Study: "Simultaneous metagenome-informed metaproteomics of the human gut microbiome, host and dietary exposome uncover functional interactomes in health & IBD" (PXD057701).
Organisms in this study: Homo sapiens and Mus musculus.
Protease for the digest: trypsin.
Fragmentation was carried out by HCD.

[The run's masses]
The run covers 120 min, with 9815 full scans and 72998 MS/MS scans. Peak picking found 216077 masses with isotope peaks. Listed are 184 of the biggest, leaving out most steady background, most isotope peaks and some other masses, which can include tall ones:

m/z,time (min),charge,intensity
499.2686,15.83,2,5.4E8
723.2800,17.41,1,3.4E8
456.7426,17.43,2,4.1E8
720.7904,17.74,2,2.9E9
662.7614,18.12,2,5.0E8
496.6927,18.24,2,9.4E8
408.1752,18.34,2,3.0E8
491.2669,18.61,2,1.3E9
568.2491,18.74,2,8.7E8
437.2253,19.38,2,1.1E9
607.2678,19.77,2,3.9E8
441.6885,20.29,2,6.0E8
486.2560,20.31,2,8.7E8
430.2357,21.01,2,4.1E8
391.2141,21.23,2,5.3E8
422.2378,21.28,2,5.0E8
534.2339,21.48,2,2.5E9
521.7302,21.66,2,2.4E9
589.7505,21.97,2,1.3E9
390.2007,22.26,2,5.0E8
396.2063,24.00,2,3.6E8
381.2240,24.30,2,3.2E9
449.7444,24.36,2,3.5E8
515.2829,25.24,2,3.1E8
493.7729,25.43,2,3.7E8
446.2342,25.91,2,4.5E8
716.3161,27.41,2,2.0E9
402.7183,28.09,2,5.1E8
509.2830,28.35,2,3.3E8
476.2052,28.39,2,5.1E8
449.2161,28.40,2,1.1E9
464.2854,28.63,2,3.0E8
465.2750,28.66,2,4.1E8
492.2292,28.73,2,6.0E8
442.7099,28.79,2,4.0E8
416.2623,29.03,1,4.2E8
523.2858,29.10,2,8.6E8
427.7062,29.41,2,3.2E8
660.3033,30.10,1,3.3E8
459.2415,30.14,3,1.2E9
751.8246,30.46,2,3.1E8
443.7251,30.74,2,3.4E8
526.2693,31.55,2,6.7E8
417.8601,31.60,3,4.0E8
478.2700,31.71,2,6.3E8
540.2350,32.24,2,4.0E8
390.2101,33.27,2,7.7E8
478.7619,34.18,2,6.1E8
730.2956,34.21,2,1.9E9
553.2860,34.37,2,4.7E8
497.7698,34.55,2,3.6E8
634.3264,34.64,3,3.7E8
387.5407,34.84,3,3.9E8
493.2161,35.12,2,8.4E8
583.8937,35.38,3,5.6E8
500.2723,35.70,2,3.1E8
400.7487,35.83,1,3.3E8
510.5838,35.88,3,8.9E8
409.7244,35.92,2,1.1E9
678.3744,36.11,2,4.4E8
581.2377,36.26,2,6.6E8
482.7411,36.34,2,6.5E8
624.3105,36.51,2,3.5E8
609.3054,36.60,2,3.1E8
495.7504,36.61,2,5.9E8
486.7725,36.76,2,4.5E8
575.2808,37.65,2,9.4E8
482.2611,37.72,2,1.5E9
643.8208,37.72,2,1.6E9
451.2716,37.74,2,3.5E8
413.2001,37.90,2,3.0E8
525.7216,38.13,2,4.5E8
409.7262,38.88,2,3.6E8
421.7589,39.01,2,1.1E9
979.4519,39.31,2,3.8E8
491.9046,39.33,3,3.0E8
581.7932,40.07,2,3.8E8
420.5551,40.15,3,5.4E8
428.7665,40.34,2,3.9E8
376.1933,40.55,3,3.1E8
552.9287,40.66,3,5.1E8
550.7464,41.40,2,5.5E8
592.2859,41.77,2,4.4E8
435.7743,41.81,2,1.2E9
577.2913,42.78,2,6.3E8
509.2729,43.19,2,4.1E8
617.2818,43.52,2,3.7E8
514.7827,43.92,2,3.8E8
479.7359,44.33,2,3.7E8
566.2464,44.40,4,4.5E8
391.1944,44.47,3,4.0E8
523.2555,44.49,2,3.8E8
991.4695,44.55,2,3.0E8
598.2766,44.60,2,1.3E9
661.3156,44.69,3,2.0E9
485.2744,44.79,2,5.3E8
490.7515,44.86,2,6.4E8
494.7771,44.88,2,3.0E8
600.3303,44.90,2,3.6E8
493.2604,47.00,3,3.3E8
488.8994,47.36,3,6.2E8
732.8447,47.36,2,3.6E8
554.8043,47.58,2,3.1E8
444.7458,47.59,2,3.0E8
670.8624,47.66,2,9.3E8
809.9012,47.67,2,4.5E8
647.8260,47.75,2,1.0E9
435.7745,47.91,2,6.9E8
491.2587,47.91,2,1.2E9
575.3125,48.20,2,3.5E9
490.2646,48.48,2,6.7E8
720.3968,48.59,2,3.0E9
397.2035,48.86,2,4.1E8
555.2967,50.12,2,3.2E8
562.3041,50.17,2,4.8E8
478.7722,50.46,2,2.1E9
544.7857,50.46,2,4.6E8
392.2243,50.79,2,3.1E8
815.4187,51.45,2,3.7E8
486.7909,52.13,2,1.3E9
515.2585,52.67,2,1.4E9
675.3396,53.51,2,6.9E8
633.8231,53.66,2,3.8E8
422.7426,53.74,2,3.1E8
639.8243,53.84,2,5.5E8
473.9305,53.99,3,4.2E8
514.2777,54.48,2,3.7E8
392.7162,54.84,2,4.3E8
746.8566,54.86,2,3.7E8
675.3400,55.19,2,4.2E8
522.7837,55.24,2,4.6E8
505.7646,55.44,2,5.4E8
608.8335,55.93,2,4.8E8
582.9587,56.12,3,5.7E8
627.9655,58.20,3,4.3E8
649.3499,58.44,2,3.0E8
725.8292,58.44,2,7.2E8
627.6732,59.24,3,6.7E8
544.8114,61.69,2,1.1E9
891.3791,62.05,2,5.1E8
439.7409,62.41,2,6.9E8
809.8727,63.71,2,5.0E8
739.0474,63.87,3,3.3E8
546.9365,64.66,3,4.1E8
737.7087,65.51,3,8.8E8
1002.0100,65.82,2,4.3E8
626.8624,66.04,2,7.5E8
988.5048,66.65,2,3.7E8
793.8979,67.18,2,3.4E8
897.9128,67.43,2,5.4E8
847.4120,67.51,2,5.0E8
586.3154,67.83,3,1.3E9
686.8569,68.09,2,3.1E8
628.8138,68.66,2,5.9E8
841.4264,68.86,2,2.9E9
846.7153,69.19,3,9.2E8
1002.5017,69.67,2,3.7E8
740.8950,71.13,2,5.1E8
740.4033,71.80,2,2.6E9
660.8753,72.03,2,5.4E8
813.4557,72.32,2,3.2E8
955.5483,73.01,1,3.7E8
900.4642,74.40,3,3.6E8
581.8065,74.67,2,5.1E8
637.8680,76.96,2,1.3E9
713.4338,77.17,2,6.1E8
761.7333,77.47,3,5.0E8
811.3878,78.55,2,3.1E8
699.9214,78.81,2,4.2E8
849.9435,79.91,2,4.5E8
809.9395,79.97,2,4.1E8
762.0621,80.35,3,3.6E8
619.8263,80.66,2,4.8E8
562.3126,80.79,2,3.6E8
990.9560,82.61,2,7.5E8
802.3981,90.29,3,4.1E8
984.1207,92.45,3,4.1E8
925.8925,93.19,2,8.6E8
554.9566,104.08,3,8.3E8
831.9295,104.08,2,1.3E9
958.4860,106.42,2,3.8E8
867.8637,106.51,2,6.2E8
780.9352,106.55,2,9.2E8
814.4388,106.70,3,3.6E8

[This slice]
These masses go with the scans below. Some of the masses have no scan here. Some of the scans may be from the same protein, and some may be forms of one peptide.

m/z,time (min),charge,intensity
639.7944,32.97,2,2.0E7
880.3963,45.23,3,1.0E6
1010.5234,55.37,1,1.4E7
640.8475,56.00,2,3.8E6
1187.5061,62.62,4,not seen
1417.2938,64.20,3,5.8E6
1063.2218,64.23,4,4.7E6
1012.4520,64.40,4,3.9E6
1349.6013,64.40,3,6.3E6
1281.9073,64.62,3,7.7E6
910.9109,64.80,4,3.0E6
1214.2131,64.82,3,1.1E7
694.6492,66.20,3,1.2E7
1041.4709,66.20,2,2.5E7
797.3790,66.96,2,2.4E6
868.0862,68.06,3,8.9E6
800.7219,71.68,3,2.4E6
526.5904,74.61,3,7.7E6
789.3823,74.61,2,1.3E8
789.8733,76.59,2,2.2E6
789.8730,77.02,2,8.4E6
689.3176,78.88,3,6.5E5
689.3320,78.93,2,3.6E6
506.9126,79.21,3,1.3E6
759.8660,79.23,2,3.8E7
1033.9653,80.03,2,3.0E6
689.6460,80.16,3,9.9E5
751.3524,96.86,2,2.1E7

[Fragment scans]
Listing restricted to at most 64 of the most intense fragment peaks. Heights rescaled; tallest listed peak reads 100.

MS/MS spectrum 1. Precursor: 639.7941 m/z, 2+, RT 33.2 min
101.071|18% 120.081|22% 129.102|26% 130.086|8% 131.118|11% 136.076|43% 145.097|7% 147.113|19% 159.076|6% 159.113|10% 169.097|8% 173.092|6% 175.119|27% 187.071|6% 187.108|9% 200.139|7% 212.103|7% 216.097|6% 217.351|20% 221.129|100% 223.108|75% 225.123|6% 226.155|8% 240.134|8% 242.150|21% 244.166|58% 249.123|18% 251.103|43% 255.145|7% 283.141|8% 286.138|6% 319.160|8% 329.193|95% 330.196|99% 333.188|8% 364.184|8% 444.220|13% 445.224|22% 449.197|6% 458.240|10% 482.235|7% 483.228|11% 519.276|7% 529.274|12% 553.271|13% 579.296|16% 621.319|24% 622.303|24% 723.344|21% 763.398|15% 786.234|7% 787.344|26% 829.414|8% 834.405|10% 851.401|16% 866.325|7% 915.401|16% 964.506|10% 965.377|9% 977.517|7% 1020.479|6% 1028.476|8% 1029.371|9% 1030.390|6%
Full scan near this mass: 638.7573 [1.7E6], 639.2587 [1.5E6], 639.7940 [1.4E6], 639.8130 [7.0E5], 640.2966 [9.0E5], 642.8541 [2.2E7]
Fragment ions:
- y1 +R, 175.119
- y3 +SA, 333.188
- y5 +GY, 553.271
- y7 +SM(ox), 787.344
- y8 +Q, 915.401
- y9 +L, 1028.476
- b2 +SY, 251.103
- b3 +L, 364.184
- y7-64, 723.344
- y8-64, 851.401
- y8-18^2, 449.197
- a2, 223.108
- imm Q, 101.071
- imm Y, 136.076
Proposed peptides:
  SYLQSM(ox)GYSAR | 99%

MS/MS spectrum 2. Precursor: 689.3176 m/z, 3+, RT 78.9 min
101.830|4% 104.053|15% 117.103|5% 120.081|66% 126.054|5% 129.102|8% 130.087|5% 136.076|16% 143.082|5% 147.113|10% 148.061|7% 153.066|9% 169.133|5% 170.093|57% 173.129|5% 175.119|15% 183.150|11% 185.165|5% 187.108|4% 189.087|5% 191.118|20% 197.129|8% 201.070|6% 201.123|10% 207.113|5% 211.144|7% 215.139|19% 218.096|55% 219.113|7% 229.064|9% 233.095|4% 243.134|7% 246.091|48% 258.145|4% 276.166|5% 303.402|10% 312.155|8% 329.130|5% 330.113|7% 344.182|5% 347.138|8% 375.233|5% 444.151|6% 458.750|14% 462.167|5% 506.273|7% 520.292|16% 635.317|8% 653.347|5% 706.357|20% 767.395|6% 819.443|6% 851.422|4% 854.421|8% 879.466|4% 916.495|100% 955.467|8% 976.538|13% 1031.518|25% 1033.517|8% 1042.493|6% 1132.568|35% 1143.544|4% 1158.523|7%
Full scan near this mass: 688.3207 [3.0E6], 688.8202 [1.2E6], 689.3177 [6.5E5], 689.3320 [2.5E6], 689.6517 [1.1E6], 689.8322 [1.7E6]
Fragment ions:
- y1 +R, 175.119
- y3 +SI, 375.233
- y4 +M, 506.273
- y5 +F, 653.347
- y6 +N, 767.395
- y7 +S, 854.421
- y8 +T, 955.467
- y9 +S, 1042.493
- y10 +T, 1143.544
- a3, 347.138
- imm M, 104.053
- imm F, 120.081
Proposed peptides:
  VC(cam)DGSLGSFTSTSNFMSIR | 99%

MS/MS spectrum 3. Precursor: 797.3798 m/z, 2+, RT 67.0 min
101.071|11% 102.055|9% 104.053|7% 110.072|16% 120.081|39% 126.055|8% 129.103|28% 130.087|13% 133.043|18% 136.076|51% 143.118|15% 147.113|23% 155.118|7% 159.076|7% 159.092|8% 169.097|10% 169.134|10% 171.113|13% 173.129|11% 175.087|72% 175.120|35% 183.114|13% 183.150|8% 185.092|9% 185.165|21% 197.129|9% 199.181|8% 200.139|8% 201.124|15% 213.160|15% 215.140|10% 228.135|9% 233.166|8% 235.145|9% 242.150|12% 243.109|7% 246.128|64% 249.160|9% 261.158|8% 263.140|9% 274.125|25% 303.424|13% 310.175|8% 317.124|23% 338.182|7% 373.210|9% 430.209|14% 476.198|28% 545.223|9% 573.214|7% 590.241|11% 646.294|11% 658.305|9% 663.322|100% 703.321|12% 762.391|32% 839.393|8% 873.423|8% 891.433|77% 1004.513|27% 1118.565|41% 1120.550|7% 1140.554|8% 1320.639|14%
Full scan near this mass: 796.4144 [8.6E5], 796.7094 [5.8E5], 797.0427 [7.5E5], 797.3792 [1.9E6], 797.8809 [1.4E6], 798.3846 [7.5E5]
Fragment ions:
- y1 +R, 175.120
- y2 +Y, 338.182
- y5 +PNN, 663.322
- y6 +V, 762.391
- y7 +E, 891.433
- y8 +I, 1004.513
- y9 +N, 1118.565
- y10 +W(ox), 1320.639
- b2 +C(cam)L, 274.125
- b3 +W(ox), 476.198
- b4 +N, 590.241
- b5 +I, 703.321
- y5-17, 646.294
- y7-18, 873.423
- b4-17, 573.214
- a1, 133.043
- a2, 246.128
- internal VP-28, 169.134
- internal VP, 197.129
- internal NI-28, 200.139
- internal NI, 228.135
- internal W(ox)N, 317.124
- internal LW(ox)N, 430.209
- imm E, 102.055
- imm Y, 136.076
- imm W, 159.092
Proposed peptides:
  C(cam)LW(ox)NIEVPNNYR | 90%

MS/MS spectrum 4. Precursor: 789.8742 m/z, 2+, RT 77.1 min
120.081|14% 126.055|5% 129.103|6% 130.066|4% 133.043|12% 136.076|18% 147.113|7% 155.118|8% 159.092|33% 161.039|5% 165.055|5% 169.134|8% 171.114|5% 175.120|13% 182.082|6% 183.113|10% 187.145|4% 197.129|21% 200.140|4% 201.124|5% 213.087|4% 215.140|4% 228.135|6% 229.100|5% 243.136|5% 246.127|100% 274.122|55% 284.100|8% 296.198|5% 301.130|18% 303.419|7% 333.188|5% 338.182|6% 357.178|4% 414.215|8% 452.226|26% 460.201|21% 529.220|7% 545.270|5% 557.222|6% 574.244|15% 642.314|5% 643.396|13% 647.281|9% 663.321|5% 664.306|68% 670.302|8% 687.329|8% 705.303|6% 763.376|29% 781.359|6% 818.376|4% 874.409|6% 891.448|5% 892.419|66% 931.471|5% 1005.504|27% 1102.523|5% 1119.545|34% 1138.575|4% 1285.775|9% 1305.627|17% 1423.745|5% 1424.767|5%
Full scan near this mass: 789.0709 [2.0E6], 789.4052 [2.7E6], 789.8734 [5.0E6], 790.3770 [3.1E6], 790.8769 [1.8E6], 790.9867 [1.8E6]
Compared with scan 3, the neutral mass is about 15.01 Da lighter. Recurring here: scan 3's b2, y1 and y2. Moved by the same mass: scan 3's y10 to 1305.627.
Fragment ions:
- y1 +R, 175.120
- y2 +Y, 338.182
- y3 +N, 452.226
- y5 +PN(deam), 664.306
- y6 +V, 763.376
- y7 +E, 892.419
- y8 +I, 1005.504
- y9 +N, 1119.545
- y10 +W, 1305.627
- b2 +C(cam)L, 274.122
- b3 +W, 460.201
- b4 +N, 574.244
- b5 +I, 687.329
- y5-17, 647.281
- y7-18, 874.409
- y9-17, 1102.523
- b4-17, 557.222
- b5-17, 670.302
- a1, 133.043
- a2, 246.127
- p-17^2, 781.359
- internal VP-28, 169.134
- internal VP, 197.129
- internal NI-28, 200.140
- internal PN(deam), 213.087
- internal IE-28, 215.140
- internal NI, 228.135
- internal IE, 243.136
- internal WN, 301.130
- internal NIE, 357.178
- internal LWN, 414.215
- imm Y, 136.076
- imm W, 159.092
Proposed peptides:
  C(cam)LWNIEVPN(deam)NYR | 95%

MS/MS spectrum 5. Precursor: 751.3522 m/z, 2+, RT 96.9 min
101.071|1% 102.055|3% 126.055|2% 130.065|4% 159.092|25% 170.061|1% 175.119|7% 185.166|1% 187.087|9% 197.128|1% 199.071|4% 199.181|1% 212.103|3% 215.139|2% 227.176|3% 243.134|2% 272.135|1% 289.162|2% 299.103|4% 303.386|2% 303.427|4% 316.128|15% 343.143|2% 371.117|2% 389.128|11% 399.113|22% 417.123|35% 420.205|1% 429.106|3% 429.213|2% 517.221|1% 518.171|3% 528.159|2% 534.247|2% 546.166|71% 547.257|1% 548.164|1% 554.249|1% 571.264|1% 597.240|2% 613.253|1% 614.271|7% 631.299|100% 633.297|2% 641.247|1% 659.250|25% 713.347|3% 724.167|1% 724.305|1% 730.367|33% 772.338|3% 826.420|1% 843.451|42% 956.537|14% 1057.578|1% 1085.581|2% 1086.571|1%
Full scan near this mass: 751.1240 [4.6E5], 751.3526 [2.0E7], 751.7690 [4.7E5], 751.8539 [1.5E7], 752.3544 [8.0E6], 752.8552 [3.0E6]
Fragment ions:
- y1 +R, 175.119
- y2 +N, 289.162
- y3 +M, 420.205
- y4 +N, 534.247
- y5 +P, 631.299
- y6 +V, 730.367
- y7 +L, 843.451
- y8 +I, 956.537
- y9 +E, 1085.581
- b3 +C(pyrocam)SW, 417.123
- b4 +E, 546.166
- b5 +I, 659.250
- b6 +L, 772.338
- y2-17, 272.135
- y4-17, 517.221
- y5-17, 614.271
- y6-17, 713.347
- y7-17, 826.420
- b3-18, 399.113
- b4-18, 528.159
- a3, 389.128
- a4, 518.171
- internal VP, 197.128
- internal IL-28, 199.181
- internal PN, 212.103
- internal EI-28, 215.139
- internal IL, 227.176
- internal EI, 243.134
- internal WE, 316.128
- internal PNM, 343.143
- internal WEI, 429.213
- imm E, 102.055
- imm W, 159.092
Proposed peptides:
  C(pyrocam)SWEILVPNMNR | 70%
  other | 30%

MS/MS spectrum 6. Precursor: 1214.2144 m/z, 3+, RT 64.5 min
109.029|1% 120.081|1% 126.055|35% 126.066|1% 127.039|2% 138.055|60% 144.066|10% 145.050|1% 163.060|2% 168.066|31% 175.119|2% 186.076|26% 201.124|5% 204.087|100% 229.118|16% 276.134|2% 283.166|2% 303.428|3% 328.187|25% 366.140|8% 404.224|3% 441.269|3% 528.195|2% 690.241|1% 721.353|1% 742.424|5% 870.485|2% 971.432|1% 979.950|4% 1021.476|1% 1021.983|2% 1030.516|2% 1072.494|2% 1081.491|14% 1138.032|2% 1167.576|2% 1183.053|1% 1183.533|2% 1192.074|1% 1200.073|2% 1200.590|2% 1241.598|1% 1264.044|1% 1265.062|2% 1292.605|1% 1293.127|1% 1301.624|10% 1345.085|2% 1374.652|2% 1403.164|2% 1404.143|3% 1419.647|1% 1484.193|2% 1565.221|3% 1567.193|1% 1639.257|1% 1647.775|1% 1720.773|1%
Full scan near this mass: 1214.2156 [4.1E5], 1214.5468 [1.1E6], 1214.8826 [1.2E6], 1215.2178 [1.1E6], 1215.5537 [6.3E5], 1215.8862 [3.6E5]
Fragment ions:
- y1 +R, 175.119
- y3 +TQ, 404.224
- y6 +PQI, 742.424
- y7 +Q, 870.485
- y8 +C(cam), 1030.516
- y9 +H, 1167.576
- y16^2, 979.950
- b2 +DL, 229.118
- b3 +V, 328.187
- b4 +I, 441.269
- y16-17^2, 971.432
- a2, 201.124
- ox HexNAc fragment, 138.055
- ox HexNAc fragment, 144.066
- ox HexNAc-2H2O, 168.066
- ox HexNAc-H2O, 186.076
- ox HexNAc, 204.087
- ox HexHexNAc, 366.140
- ox Hex2HexNAc, 528.195
- Y0^2, 1200.073
- Y1^2, 1301.624
- Y1+Fuc^2, 1374.652
- Y2^2, 1403.164
- Y3^2, 1484.193
- Y4^2, 1565.221
Proposed peptides:
  DLVIPGWN(HexNAc3Hex3Fuc1)SSYHC(cam)QPQITQR | 90%

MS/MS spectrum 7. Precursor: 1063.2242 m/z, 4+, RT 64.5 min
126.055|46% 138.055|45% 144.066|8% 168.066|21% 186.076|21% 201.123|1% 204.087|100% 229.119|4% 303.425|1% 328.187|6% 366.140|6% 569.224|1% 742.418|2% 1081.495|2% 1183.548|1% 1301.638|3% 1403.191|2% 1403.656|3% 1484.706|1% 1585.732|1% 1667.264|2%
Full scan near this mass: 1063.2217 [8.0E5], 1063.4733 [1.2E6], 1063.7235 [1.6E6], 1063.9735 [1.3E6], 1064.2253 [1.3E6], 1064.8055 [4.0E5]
Fragment ions: no assignments
Proposed peptides: unassigned

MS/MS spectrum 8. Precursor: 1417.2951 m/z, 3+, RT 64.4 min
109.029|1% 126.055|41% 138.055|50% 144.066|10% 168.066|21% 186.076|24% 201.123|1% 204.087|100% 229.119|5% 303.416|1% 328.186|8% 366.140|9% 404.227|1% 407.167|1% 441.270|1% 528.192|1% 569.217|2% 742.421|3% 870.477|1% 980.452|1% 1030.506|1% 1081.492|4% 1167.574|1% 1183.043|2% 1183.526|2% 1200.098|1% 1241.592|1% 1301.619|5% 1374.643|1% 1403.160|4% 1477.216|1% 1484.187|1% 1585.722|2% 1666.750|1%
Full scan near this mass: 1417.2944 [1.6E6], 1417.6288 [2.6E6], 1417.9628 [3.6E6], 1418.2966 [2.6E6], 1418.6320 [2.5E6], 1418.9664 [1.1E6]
Fragment ions:
- y3 +TQR, 404.227
- y6 +PQI, 742.421
- y7 +Q, 870.477
- y8 +C(cam), 1030.506
- y9 +H, 1167.574
- b2 +DL, 229.119
- b3 +V, 328.186
- b4 +I, 441.270
- a2, 201.123
- ox HexNAc fragment, 138.055
- ox HexNAc fragment, 144.066
- ox HexNAc-2H2O, 168.066
- ox HexNAc-H2O, 186.076
- ox HexNAc, 204.087
- ox HexHexNAc, 366.140
- ox Hex2HexNAc, 528.192
- Y0^2, 1200.098
- Y1^2, 1301.619
- Y1+Fuc^2, 1374.643
- Y2^2, 1403.160
- Y3^2, 1484.187
Proposed peptides:
  DLVIPGWN(HexNAc6Hex3Fuc1)SSYHC(cam)QPQITQR | 90%

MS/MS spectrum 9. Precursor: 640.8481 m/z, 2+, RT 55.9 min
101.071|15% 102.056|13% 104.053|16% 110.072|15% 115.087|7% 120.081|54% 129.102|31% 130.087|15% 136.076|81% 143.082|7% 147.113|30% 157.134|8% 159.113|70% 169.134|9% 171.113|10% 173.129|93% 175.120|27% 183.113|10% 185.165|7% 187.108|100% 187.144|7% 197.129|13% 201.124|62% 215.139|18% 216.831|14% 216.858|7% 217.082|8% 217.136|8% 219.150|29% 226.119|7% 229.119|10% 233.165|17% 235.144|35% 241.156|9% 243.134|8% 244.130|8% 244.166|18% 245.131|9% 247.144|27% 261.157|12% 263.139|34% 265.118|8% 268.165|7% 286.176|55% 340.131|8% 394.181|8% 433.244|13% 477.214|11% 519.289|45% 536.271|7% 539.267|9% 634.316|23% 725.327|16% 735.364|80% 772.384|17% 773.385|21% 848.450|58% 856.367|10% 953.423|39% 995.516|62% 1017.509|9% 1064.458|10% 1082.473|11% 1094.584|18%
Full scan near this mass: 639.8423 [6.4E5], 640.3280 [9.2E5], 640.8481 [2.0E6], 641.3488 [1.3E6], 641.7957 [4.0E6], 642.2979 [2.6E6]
Fragment ions:
- y1 +R, 175.120
- y5, 519.289
- y6 +D, 634.316
- y7 +T, 735.364
- y8 +I, 848.450
- y9 +F, 995.516
- y10 +V, 1094.584
- b2 +SV, 187.108
- b3 +V, 286.176
- b4 +F, 433.244
- b3-18, 268.165
- a2, 159.113
- internal VT-28, 173.129
- internal VT-18, 183.113
- internal IT-28, 187.144
- internal IT-18, 197.129
- internal VT, 201.124
- internal IT, 215.139
- internal TD, 217.082
- internal VF-28, 219.150
- internal GSV-18, 226.119
- internal GSV, 244.130
- internal VF, 247.144
- imm F, 120.081
Proposed peptides:
  SVVFITDGSVTR | 99%

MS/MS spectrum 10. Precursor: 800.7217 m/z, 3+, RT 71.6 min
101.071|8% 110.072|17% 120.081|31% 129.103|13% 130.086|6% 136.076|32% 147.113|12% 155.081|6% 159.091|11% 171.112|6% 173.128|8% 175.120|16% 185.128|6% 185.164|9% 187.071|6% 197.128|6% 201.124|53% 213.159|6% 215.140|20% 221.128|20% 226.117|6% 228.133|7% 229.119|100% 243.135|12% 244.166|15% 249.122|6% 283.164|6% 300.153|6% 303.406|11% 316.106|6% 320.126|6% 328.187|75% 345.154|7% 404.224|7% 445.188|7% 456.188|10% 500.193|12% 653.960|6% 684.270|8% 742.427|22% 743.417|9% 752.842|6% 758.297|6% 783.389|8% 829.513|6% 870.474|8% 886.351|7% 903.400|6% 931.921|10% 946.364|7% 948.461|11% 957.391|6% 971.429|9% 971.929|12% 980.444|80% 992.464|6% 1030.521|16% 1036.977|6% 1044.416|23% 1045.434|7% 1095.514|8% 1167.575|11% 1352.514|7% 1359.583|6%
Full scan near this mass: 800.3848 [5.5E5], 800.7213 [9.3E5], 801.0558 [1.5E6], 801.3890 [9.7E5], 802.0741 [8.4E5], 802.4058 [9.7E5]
Fragment ions:
- y1 +R, 175.120
- y3 +TQ, 404.224
- y6 +PQI, 742.427
- y7 +Q, 870.474
- y8 +C(cam), 1030.521
- y9 +H, 1167.575
- y12^2 +SSY, 752.842
- y14^2 +WN(deam), 903.400
- y15^2 +G, 931.921
- y16^2 +P, 980.444
- y17^2 +I, 1036.977
- b2 +DL, 229.119
- b3 +V, 328.187
- y16-18^2, 971.429
- y16-17^2, 971.929
- a2, 201.124
- internal PG, 155.081
- internal LV-28, 185.164
- internal IT-18, 197.128
- internal LV, 213.159
- internal IT, 215.140
- internal QP, 226.117
- internal PGWN(deam), 456.188
- imm Q, 101.071
- imm H, 110.072
- imm Y, 136.076
- imm W, 159.091
Proposed peptides:
  DLVIPGWN(deam)SSYHC(cam)QPQITQR | 95%

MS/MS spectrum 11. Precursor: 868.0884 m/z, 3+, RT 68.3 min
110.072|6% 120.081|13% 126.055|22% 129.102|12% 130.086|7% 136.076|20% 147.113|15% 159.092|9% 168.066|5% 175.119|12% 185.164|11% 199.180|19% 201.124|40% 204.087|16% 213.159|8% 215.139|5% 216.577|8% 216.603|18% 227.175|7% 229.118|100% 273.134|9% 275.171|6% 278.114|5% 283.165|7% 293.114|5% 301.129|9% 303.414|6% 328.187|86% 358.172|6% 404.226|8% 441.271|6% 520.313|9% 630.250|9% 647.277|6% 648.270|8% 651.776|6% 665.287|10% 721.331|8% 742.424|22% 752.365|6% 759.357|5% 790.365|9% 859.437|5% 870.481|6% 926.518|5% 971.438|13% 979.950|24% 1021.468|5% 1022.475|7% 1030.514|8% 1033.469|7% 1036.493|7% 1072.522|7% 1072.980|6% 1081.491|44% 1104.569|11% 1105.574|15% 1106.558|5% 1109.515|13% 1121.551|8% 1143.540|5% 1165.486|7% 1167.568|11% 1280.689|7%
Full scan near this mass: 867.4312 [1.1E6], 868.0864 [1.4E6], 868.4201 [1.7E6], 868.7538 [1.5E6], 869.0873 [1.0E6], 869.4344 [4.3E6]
Fragment ions:
- y1 +R, 175.119
- y3 +TQ, 404.226
- y6 +PQI, 742.424
- y7 +Q, 870.481
- y8 +C(cam), 1030.514
- y9 +H, 1167.568
- y16^2, 1081.491
- b2 +DL, 229.118
- b3 +V, 328.187
- b4 +I, 441.271
- y16-17^2, 1072.980
- b5-18, 520.313
- a2, 201.124
- internal LV-28, 185.164
- internal LV, 213.159
- internal IT, 215.139
- internal YH-28, 273.134
- internal YH, 301.129
- imm H, 110.072
- imm Y, 136.076
- imm W, 159.092
Proposed peptides:
  DLVIPGWN(hexnac)SSYHC(cam)QPQITQR | 25%
  DLVIPGWNSS(hexnac)YHC(cam)QPQITQR | 5%
  DLVIPGWNS(hexnac)SYHC(cam)QPQITQR | 5%
  other | 65%
Too few site-determining ions to place the modification firmly.

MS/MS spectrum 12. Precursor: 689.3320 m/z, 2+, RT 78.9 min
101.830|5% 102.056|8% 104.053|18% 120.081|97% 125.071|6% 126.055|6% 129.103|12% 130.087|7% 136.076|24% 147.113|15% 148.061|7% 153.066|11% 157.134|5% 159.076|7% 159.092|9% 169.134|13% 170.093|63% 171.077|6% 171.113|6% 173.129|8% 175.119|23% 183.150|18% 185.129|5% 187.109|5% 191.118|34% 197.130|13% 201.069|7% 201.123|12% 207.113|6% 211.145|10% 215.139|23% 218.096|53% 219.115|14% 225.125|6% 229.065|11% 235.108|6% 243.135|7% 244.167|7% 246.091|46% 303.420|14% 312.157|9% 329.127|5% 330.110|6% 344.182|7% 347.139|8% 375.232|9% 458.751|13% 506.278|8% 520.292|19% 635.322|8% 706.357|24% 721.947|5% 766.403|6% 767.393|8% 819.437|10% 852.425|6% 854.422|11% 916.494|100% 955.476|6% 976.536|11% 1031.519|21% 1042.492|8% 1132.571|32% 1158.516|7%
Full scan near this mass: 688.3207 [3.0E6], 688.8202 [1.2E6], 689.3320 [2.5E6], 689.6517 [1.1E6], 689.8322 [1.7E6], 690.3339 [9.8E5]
Relative to scan 2, this peptide measures about 688.28 Da lighter. Recurring here: scan 2's y1, y3, y4, y6, y7, y8 and y9.
Fragment ions:
- y1 +R, 175.119
- y3 +SI, 375.232
- y4 +M, 506.278
- y6 +NF, 767.393
- y7 +S, 854.422
- y8 +T, 955.476
- y9 +S, 1042.492
- b2 +SF, 235.108
- y5-18, 635.322
- a2, 207.113
- imm M, 104.053
- imm F, 120.081
Proposed peptides:
  SFTSTSNFMSIR | 90%

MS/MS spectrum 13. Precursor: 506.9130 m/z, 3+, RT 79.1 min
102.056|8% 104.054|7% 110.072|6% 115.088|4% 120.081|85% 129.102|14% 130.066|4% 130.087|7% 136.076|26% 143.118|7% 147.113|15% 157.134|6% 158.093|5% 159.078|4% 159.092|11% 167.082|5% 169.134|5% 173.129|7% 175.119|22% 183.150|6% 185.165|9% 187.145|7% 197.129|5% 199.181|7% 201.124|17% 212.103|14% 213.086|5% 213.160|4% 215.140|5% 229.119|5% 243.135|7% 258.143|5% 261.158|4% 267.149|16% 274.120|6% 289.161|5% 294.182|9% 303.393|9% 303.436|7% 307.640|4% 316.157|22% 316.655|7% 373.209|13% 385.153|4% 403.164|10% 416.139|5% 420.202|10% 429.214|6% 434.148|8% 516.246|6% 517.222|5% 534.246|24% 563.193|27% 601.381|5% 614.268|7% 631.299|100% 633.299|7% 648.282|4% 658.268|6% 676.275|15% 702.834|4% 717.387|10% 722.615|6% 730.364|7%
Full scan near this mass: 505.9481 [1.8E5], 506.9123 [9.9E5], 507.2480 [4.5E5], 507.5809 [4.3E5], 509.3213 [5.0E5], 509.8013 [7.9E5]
Fragment ions:
- y1 +R, 175.119
- y2 +N, 289.161
- y3 +M, 420.202
- y4 +N, 534.246
- y5 +P, 631.299
- y5^2, 316.157
- y6 +V, 730.364
- b3 +C(cam)SW, 434.148
- b4 +E, 563.193
- b5 +I, 676.275
- y1-17, 158.093
- y4-17, 517.222
- y5-17, 614.268
- y5-17^2, 307.640
- b3-18, 416.139
- b5-18, 658.268
- a5, 648.282
- internal VP-28, 169.134
- internal LV-28, 185.165
- internal VP, 197.129
- internal PN, 212.103
- internal LV, 213.160
- internal EI-28, 215.140
- internal EI, 243.135
- internal SW, 274.120
- internal SWE-18, 385.153
- internal SWE, 403.164
- internal WEI, 429.214
- internal SWEI, 516.246
- imm E, 102.056
- imm M, 104.054
- imm W, 159.092
Proposed peptides:
  C(cam)SWEILVPNMNR | 99%

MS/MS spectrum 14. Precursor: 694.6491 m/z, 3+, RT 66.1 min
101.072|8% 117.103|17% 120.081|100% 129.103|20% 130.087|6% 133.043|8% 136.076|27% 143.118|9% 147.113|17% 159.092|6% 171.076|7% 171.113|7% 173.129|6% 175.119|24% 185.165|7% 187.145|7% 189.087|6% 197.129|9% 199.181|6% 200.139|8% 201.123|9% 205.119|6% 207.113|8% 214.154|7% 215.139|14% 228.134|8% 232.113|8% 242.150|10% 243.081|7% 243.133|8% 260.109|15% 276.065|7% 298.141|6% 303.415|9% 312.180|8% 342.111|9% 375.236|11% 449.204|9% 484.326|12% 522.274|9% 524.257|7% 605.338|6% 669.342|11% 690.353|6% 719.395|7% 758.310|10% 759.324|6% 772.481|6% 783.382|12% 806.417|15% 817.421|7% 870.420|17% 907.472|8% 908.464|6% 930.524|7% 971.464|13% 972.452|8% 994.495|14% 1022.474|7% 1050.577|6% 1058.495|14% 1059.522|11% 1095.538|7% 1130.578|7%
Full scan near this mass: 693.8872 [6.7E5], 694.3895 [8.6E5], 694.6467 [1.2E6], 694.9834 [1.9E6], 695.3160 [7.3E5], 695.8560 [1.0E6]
Against scan 2, the neutral mass is about 15.99 Da heavier. Shared peaks include that scan's y1 and y3. Shifted by that mass: that scan's y4 to 522.274, y5 to 669.342, y6 to 783.382, y7 to 870.420, y8 to 971.464.
Fragment ions:
- y1 +R, 175.119
- y3 +SI, 375.236
- y4 +M(ox), 522.274
- y5 +F, 669.342
- y6 +N, 783.382
- y7 +S, 870.420
- y8 +T, 971.464
- y9 +S, 1058.495
- b2 +VC(cam), 260.109
- y5-64, 605.338
- y7-64, 806.417
- y9-64, 994.495
- y10-64, 1095.538
- b8-18, 758.310
- a2, 232.113
- imm F, 120.081
- imm C(cam), 133.043
Proposed peptides:
  VC(cam)DGSLGSFTSTSNFM(ox)SIR | 99%

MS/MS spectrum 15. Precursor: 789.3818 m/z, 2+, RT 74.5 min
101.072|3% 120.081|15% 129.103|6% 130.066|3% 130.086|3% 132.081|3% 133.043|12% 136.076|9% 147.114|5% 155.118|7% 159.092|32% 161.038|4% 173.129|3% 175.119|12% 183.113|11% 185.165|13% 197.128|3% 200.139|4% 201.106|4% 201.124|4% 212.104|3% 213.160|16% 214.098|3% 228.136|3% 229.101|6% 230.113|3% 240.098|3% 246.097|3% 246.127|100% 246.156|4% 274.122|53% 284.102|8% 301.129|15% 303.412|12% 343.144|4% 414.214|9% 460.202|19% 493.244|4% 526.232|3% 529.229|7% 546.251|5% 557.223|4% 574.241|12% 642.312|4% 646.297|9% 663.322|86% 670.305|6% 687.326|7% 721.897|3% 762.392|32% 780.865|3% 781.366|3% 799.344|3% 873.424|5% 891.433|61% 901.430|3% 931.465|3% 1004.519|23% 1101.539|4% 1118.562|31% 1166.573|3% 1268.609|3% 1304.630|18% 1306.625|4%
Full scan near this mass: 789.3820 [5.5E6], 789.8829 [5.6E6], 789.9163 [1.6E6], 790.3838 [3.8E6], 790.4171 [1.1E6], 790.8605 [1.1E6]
Against scan 4, this peptide measures about 0.98 Da lighter. The peaks in common include that scan's b2, b3, b4, b5 and y1. Moved by the same mass: scan 4's y5 to 663.322, y6 to 762.392, y7 to 891.433, y8 to 1004.519, y9 to 1118.562.
Fragment ions:
- y1 +R, 175.119
- y5, 663.322
- y6 +V, 762.392
- y7 +E, 891.433
- y8 +I, 1004.519
- y9 +N, 1118.562
- y10 +W, 1304.630
- b2 +C(cam)L, 274.122
- b3 +W, 460.202
- b4 +N, 574.241
- b5 +I, 687.326
- y5-17, 646.297
- y7-18, 873.424
- y9-17, 1101.539
- b4-17, 557.223
- b5-17, 670.305
- b6-17, 799.344
- a1, 133.043
- a2, 246.127
- a4, 546.251
- p-17^2, 780.865
- internal VP, 197.128
- internal NI-28, 200.139
- internal PN, 212.104
- internal NI, 228.136
- internal WN, 301.129
- internal LWN, 414.214
- imm Y, 136.076
- imm W, 159.092
- p-17^2 13C, 781.366
Proposed peptides:
  C(cam)LWNIEVPNNYR | 99%

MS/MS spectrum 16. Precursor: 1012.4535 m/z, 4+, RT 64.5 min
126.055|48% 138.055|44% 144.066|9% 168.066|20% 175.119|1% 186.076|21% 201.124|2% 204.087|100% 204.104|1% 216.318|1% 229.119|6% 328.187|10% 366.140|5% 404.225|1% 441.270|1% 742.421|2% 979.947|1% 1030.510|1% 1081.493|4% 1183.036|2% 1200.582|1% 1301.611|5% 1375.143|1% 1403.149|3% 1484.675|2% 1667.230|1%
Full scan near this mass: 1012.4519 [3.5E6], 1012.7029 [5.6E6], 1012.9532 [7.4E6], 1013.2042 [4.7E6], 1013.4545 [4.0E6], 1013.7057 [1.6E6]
Fragment ions:
- y1 +R, 175.119
- y3 +TQ, 404.225
- y6 +PQI, 742.421
- y8 +C(cam)Q, 1030.510
- y16^2, 979.947
- b2 +DL, 229.119
- b3 +V, 328.187
- b4 +I, 441.270
- a2, 201.124
- ox HexNAc fragment, 138.055
- ox HexNAc fragment, 144.066
- ox HexNAc-2H2O, 168.066
- ox HexNAc-H2O, 186.076
- ox HexNAc, 204.087
- ox HexHexNAc, 366.140
- Y1^2, 1301.611
- Y2^2, 1403.149
Proposed peptides:
  DLVIPGWNSSYHC(cam)QPQITQR with an N-glycan of about 1648 Da, composition not settled | 90%

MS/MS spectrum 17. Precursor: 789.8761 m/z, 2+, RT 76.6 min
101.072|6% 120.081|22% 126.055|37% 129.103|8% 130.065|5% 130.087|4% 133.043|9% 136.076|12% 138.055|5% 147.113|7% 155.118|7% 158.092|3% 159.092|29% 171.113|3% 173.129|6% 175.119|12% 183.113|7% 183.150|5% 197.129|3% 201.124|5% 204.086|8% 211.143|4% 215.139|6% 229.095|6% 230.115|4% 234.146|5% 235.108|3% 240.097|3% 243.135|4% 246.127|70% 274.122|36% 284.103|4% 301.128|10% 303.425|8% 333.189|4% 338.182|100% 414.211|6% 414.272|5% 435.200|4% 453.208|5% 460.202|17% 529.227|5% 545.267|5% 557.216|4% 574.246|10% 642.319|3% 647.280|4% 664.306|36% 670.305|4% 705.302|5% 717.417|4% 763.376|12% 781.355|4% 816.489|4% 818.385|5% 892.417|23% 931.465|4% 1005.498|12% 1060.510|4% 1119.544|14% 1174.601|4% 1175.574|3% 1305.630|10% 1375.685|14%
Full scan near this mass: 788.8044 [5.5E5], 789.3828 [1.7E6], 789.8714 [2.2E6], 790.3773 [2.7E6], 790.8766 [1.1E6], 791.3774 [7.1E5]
The same precursor as scan 4. A modification may sit on another residue here, which would move the fragments between the two sites. Recurring here: that scan's y1, y2, y5, y6, y7, y8, y9 and y10.
Fragment ions:
- y1 +R, 175.119
- y2 +Y, 338.182
- y3 +N(deam), 453.208
- y5 +PN, 664.306
- y6 +V, 763.376
- y7 +E, 892.417
- y8 +I, 1005.498
- y9 +N, 1119.544
- y10 +W, 1305.630
- b2 +C(cam)L, 274.122
- b3 +W, 460.202
- b4 +N, 574.246
- y1-17, 158.092
- y3-18, 435.200
- y5-17, 647.280
- b4-17, 557.216
- b5-17, 670.305
- a1, 133.043
- a2, 246.127
- p-17^2, 781.355
- internal VP, 197.129
- internal IE-28, 215.139
- internal IE, 243.135
- internal WN, 301.128
- internal LWN, 414.211
- imm Y, 136.076
- imm W, 159.092
Proposed peptides:
  C(cam)LWNIEVPNN(deam)YR | 98%

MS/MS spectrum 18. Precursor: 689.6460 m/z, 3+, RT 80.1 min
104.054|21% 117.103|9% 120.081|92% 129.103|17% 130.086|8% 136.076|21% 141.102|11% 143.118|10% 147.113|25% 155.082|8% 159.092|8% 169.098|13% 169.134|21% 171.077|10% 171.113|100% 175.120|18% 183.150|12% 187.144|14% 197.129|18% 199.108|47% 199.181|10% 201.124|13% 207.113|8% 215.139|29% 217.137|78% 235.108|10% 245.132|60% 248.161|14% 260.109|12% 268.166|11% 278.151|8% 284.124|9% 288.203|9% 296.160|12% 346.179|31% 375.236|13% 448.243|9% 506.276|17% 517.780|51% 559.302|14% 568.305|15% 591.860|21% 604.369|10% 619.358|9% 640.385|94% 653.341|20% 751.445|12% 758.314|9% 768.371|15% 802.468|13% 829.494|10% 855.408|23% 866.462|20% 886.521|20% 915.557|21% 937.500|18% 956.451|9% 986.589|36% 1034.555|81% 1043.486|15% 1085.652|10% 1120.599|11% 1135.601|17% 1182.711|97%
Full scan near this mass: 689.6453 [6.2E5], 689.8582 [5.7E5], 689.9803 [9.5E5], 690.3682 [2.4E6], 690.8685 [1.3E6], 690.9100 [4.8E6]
Compared with scan 2, this peptide measures about 0.99 Da heavier. Shared peaks include scan 2's y1, y3, y4 and y5. Moved by the same mass: scan 2's y6 to 768.371, y7 to 855.408, y8 to 956.451, y9 to 1043.486.
Fragment ions:
- y1 +R, 175.120
- y2 +I, 288.203
- y3 +S, 375.236
- y4 +M, 506.276
- y5 +F, 653.341
- y6 +N(deam), 768.371
- y7 +S, 855.408
- y8 +T, 956.451
- y9 +S, 1043.486
- b2 +VC(cam), 260.109
- y4-17^2, 245.132
- b8-18, 758.314
- imm M, 104.054
- imm F, 120.081
Proposed peptides:
  VC(cam)DGSLGSFTSTSN(deam)FMSIR | 99%

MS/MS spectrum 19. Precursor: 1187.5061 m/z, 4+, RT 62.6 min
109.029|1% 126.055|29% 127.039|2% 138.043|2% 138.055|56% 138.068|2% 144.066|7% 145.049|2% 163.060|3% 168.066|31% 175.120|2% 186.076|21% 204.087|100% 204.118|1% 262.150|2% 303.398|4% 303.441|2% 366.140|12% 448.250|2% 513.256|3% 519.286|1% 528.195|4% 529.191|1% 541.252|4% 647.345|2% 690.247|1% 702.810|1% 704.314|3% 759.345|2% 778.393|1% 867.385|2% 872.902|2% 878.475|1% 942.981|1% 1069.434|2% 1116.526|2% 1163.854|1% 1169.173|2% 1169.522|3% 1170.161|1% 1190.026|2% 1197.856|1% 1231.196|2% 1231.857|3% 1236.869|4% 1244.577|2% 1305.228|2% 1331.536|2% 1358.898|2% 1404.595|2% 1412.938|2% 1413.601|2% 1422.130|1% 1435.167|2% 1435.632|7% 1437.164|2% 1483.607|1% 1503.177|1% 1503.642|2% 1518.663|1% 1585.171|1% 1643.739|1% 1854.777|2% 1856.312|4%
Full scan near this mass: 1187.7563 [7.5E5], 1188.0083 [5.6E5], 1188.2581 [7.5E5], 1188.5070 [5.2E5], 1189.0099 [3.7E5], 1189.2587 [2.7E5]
Fragment ions:
- y1 +R, 175.120
- y2 +S, 262.150
- y4 +SV, 448.250
- y5 +A, 519.286
- y6 +Q, 647.345
- y7 +M, 778.393
- y10 +SNH, 1116.526
- y11 +Q, 1244.577
- y12 +C(cam), 1404.595
- y12^2, 702.810
- y13^2 +L, 759.345
- y15^2 +NL, 872.902
- b5, 541.252
- b6 +Y, 704.314
- b7 +Y, 867.385
- b9 +SD, 1069.434
- b11 +FD, 1331.536
- a5, 513.256
- ox HexNAc fragment, 138.055
- ox HexNAc fragment, 144.066
- ox HexNAc-2H2O, 168.066
- ox HexNAc-H2O, 186.076
- ox HexNAc, 204.087
- ox HexHexNAc, 366.140
- ox Hex2HexNAc, 528.195
- Y0^3, 1169.173
- Y1^3, 1236.869
- Y1^2, 1854.777
- internal YYSD, 529.191
Proposed peptides:
  GFQAHYYSDFDNNTTNLLC(cam)QSNHMQASVSR carrying about 1241 Da of N-glycan of unsettled composition | 90%

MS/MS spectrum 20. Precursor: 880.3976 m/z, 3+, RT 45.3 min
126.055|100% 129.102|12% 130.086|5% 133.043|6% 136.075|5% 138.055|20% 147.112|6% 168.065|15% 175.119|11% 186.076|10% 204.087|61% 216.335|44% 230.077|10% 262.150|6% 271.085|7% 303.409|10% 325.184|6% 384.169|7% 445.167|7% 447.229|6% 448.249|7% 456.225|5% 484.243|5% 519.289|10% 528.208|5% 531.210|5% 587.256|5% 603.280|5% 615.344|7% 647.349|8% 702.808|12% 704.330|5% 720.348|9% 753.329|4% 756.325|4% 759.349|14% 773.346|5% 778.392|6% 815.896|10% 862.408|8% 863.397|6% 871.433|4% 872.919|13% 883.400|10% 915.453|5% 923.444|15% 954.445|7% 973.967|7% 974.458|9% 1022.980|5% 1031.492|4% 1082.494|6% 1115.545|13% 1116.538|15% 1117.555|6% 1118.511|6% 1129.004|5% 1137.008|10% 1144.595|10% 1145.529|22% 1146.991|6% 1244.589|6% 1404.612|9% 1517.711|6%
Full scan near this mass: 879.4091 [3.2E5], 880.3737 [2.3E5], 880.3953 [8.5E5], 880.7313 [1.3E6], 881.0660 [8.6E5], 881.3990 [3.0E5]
Fragment ions:
- y1 +R, 175.119
- y2 +S, 262.150
- y4 +SV, 448.249
- y5 +A, 519.289
- y6 +Q, 647.349
- y7 +M, 778.392
- y8 +H, 915.453
- y10 +SN, 1116.538
- y11 +Q, 1244.589
- y12 +C(cam), 1404.612
- y12^2, 702.808
- y13 +L, 1517.711
- y13^2, 759.349
- y14^2 +L, 815.896
- y15^2 +N, 872.919
- y16^2 +T, 923.444
- y17^2 +T, 973.967
- y20^2 +DNN, 1145.529
- y20-17^2, 1137.008
- internal DNNT, 445.167
- imm C(cam), 133.043
Proposed peptides:
  SDFDNNTTNLLC(cam)QSNHMQASVSR | 99%

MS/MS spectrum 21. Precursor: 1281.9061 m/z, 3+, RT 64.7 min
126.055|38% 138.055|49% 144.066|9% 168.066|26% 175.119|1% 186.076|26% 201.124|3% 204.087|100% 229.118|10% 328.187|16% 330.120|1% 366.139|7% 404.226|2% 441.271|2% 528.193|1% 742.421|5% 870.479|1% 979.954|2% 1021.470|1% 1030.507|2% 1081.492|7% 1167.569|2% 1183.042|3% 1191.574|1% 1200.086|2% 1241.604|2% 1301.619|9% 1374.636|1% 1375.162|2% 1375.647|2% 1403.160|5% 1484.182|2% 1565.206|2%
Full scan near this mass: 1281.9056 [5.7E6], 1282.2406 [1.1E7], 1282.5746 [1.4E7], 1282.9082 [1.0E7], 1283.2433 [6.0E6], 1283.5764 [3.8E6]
Fragment ions:
- y1 +R, 175.119
- y3 +TQ, 404.226
- y6 +PQI, 742.421
- y7 +Q, 870.479
- y8 +C(cam), 1030.507
- y9 +H, 1167.569
- y16^2, 979.954
- b2 +DL, 229.118
- b3 +V, 328.187
- b4 +I, 441.271
- a2, 201.124
- ox HexNAc fragment, 138.055
- ox HexNAc fragment, 144.066
- ox HexNAc-2H2O, 168.066
- ox HexNAc-H2O, 186.076
- ox HexNAc, 204.087
- ox HexHexNAc, 366.139
- ox Hex2HexNAc, 528.193
- Y0^2, 1200.086
- Y1^2, 1301.619
- Y2^2, 1403.160
- Y3^2, 1484.182
- Y4^2, 1565.206
Proposed peptides:
  DLVIPGWN(HexNAc4Hex3Fuc1)SSYHC(cam)QPQITQR | 90%

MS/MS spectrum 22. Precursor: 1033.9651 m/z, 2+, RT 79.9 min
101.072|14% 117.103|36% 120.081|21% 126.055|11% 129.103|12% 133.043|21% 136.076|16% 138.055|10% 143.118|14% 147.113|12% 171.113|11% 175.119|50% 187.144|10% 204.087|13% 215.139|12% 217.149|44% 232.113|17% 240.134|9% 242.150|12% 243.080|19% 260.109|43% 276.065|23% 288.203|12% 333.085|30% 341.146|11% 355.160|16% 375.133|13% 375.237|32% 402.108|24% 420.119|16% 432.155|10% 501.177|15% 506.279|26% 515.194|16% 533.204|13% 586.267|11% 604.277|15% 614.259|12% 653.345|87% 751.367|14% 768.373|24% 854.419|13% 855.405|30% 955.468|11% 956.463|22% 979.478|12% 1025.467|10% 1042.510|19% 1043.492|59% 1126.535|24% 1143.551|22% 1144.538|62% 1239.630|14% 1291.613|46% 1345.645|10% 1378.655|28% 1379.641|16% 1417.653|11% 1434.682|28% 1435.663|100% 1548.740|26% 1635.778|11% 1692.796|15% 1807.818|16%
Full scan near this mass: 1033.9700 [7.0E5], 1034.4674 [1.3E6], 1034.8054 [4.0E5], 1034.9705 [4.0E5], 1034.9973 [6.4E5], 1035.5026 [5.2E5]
The same neutral mass as scan 18, at another charge and at about the same time. Recurring here: that scan's y2, y3, y4, y5, y6, y7, y8 and y9.
Fragment ions:
- y1 +R, 175.119
- y2 +I, 288.203
- y3 +S, 375.237
- y4 +M, 506.279
- y5 +F, 653.345
- y6 +N(deam), 768.373
- y7 +S, 855.405
- y8 +T, 956.463
- y9 +S, 1043.492
- y10 +T, 1144.538
- y11 +F, 1291.613
- y12 +S, 1378.655
- y13 +G, 1435.663
- y14 +L, 1548.740
- y15 +S, 1635.778
- y16 +G, 1692.796
- y17 +D, 1807.818
- b2 +VC(cam), 260.109
- b3 +D, 375.133
- b4 +G, 432.155
- y10-18, 1126.535
- y13-18, 1417.653
- b5-18, 501.177
- b6-18, 614.259
- a2, 232.113
- p-17^2, 1025.467
- internal LG-28, 143.118
- internal LG, 171.113
- internal C(cam)D, 276.065
- internal C(cam)DG, 333.085
- internal C(cam)DGS, 420.119
- imm F, 120.081
- imm C(cam), 133.043
Proposed peptides:
  VC(cam)DGSLGSFTSTSN(deam)FMSIR | 99%

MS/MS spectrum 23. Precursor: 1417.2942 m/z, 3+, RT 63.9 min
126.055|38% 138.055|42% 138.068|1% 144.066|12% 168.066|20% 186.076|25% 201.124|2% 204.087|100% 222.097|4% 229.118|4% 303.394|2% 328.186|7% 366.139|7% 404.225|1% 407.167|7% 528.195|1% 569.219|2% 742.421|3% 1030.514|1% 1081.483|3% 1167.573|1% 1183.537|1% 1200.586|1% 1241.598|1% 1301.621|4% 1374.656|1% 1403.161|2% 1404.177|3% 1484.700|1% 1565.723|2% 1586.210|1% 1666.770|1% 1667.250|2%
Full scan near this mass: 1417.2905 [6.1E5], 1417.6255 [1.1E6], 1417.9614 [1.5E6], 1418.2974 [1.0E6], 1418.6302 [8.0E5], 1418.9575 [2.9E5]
Fragment ions:
- y3 +TQR, 404.225
- y6 +PQI, 742.421
- y8 +C(cam)Q, 1030.514
- y9 +H, 1167.573
- b2 +DL, 229.118
- b3 +V, 328.186
- a2, 201.124
- ox HexNAc fragment, 138.055
- ox HexNAc fragment, 144.066
- ox HexNAc-2H2O, 168.066
- ox HexNAc-H2O, 186.076
- ox HexNAc, 204.087
- ox HexHexNAc, 366.139
- ox Hex2HexNAc, 528.195
- Y1^2, 1301.621
- Y1+Fuc^2, 1374.656
- Y2^2, 1403.161
Proposed peptides:
  DLVIPGWN(HexNAc6Hex3Fuc1)SSYHC(cam)QPQITQR | 90%

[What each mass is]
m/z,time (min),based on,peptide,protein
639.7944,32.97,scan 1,SYLQSM(ox)GYSAR,Dmbt1
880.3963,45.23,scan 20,SDFDNNTTNLLC(cam)QSNHMQASVSR,Dmbt1
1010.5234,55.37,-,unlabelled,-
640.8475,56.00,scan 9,SVVFITDGSVTR,Dmbt1
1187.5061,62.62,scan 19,"GFQAHYYSDFDNNTTNLLC(cam)QSNHMQASVSR with an N-glycan of about 1241 Da, composition not settled",Dmbt1
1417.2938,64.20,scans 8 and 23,DLVIPGWN(HexNAc6Hex3Fuc1)SSYHC(cam)QPQITQR,Dmbt1
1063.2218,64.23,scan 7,unlabelled,-
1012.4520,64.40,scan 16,"DLVIPGWNSSYHC(cam)QPQITQR with an N-glycan of about 1648 Da, composition not settled",Dmbt1
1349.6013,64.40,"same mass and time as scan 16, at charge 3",DLVIPGWNSSYHC(cam)QPQITQR plus an N-glycan near 1648 Da; its composition is open,Dmbt1
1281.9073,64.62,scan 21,DLVIPGWN(HexNAc4Hex3Fuc1)SSYHC(cam)QPQITQR,Dmbt1
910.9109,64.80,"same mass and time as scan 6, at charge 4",DLVIPGWN(HexNAc3Hex3Fuc1)SSYHC(cam)QPQITQR,Dmbt1
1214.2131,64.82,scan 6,DLVIPGWN(HexNAc3Hex3Fuc1)SSYHC(cam)QPQITQR,Dmbt1
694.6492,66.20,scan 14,VC(cam)DGSLGSFTSTSNFM(ox)SIR,Dmbt1
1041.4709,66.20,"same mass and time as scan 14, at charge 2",VC(cam)DGSLGSFTSTSNFM(ox)SIR,Dmbt1
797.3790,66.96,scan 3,C(cam)LW(ox)NIEVPNNYR,Dmbt1
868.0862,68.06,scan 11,DLVIPGWN(hexnac)SSYHC(cam)QPQITQR (only a guess),"Dmbt1, if the peptide is right"
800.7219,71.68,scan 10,DLVIPGWN(deam)SSYHC(cam)QPQITQR,Dmbt1
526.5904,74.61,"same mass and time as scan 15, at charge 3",C(cam)LWNIEVPNNYR,Dmbt1
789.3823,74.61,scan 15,C(cam)LWNIEVPNNYR,Dmbt1
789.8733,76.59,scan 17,C(cam)LWNIEVPNN(deam)YR,Dmbt1
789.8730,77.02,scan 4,C(cam)LWNIEVPN(deam)NYR,Dmbt1
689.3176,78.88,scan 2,VC(cam)DGSLGSFTSTSNFMSIR,Dmbt1
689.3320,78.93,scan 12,SFTSTSNFMSIR,Dmbt1
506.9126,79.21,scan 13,C(cam)SWEILVPNMNR,Dmbt1
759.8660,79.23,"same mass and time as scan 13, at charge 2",C(cam)SWEILVPNMNR,Dmbt1
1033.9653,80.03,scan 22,VC(cam)DGSLGSFTSTSN(deam)FMSIR,Dmbt1
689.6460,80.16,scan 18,VC(cam)DGSLGSFTSTSN(deam)FMSIR,Dmbt1
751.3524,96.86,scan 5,C(pyrocam)SWEILVPNMNR (uncertain),"Dmbt1, if the peptide is right"

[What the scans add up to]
- Scans 1, 2, 3, 4, 6, 8, 9, 10, 12, 13, 14, 15, 16, 17, 18, 19, 20, 21, 22 and 23: 9 peptides of Scavenger receptor cysteine-rich domain-containing protein DMBT1 (Dmbt1, Q60997, Mus musculus). These scans cover residues 1111-1122, 1165-1176, 1659-1670, 1705-1723 and 1734-1794 of its 2085 residues. Scans 5 and 11 may belong here too.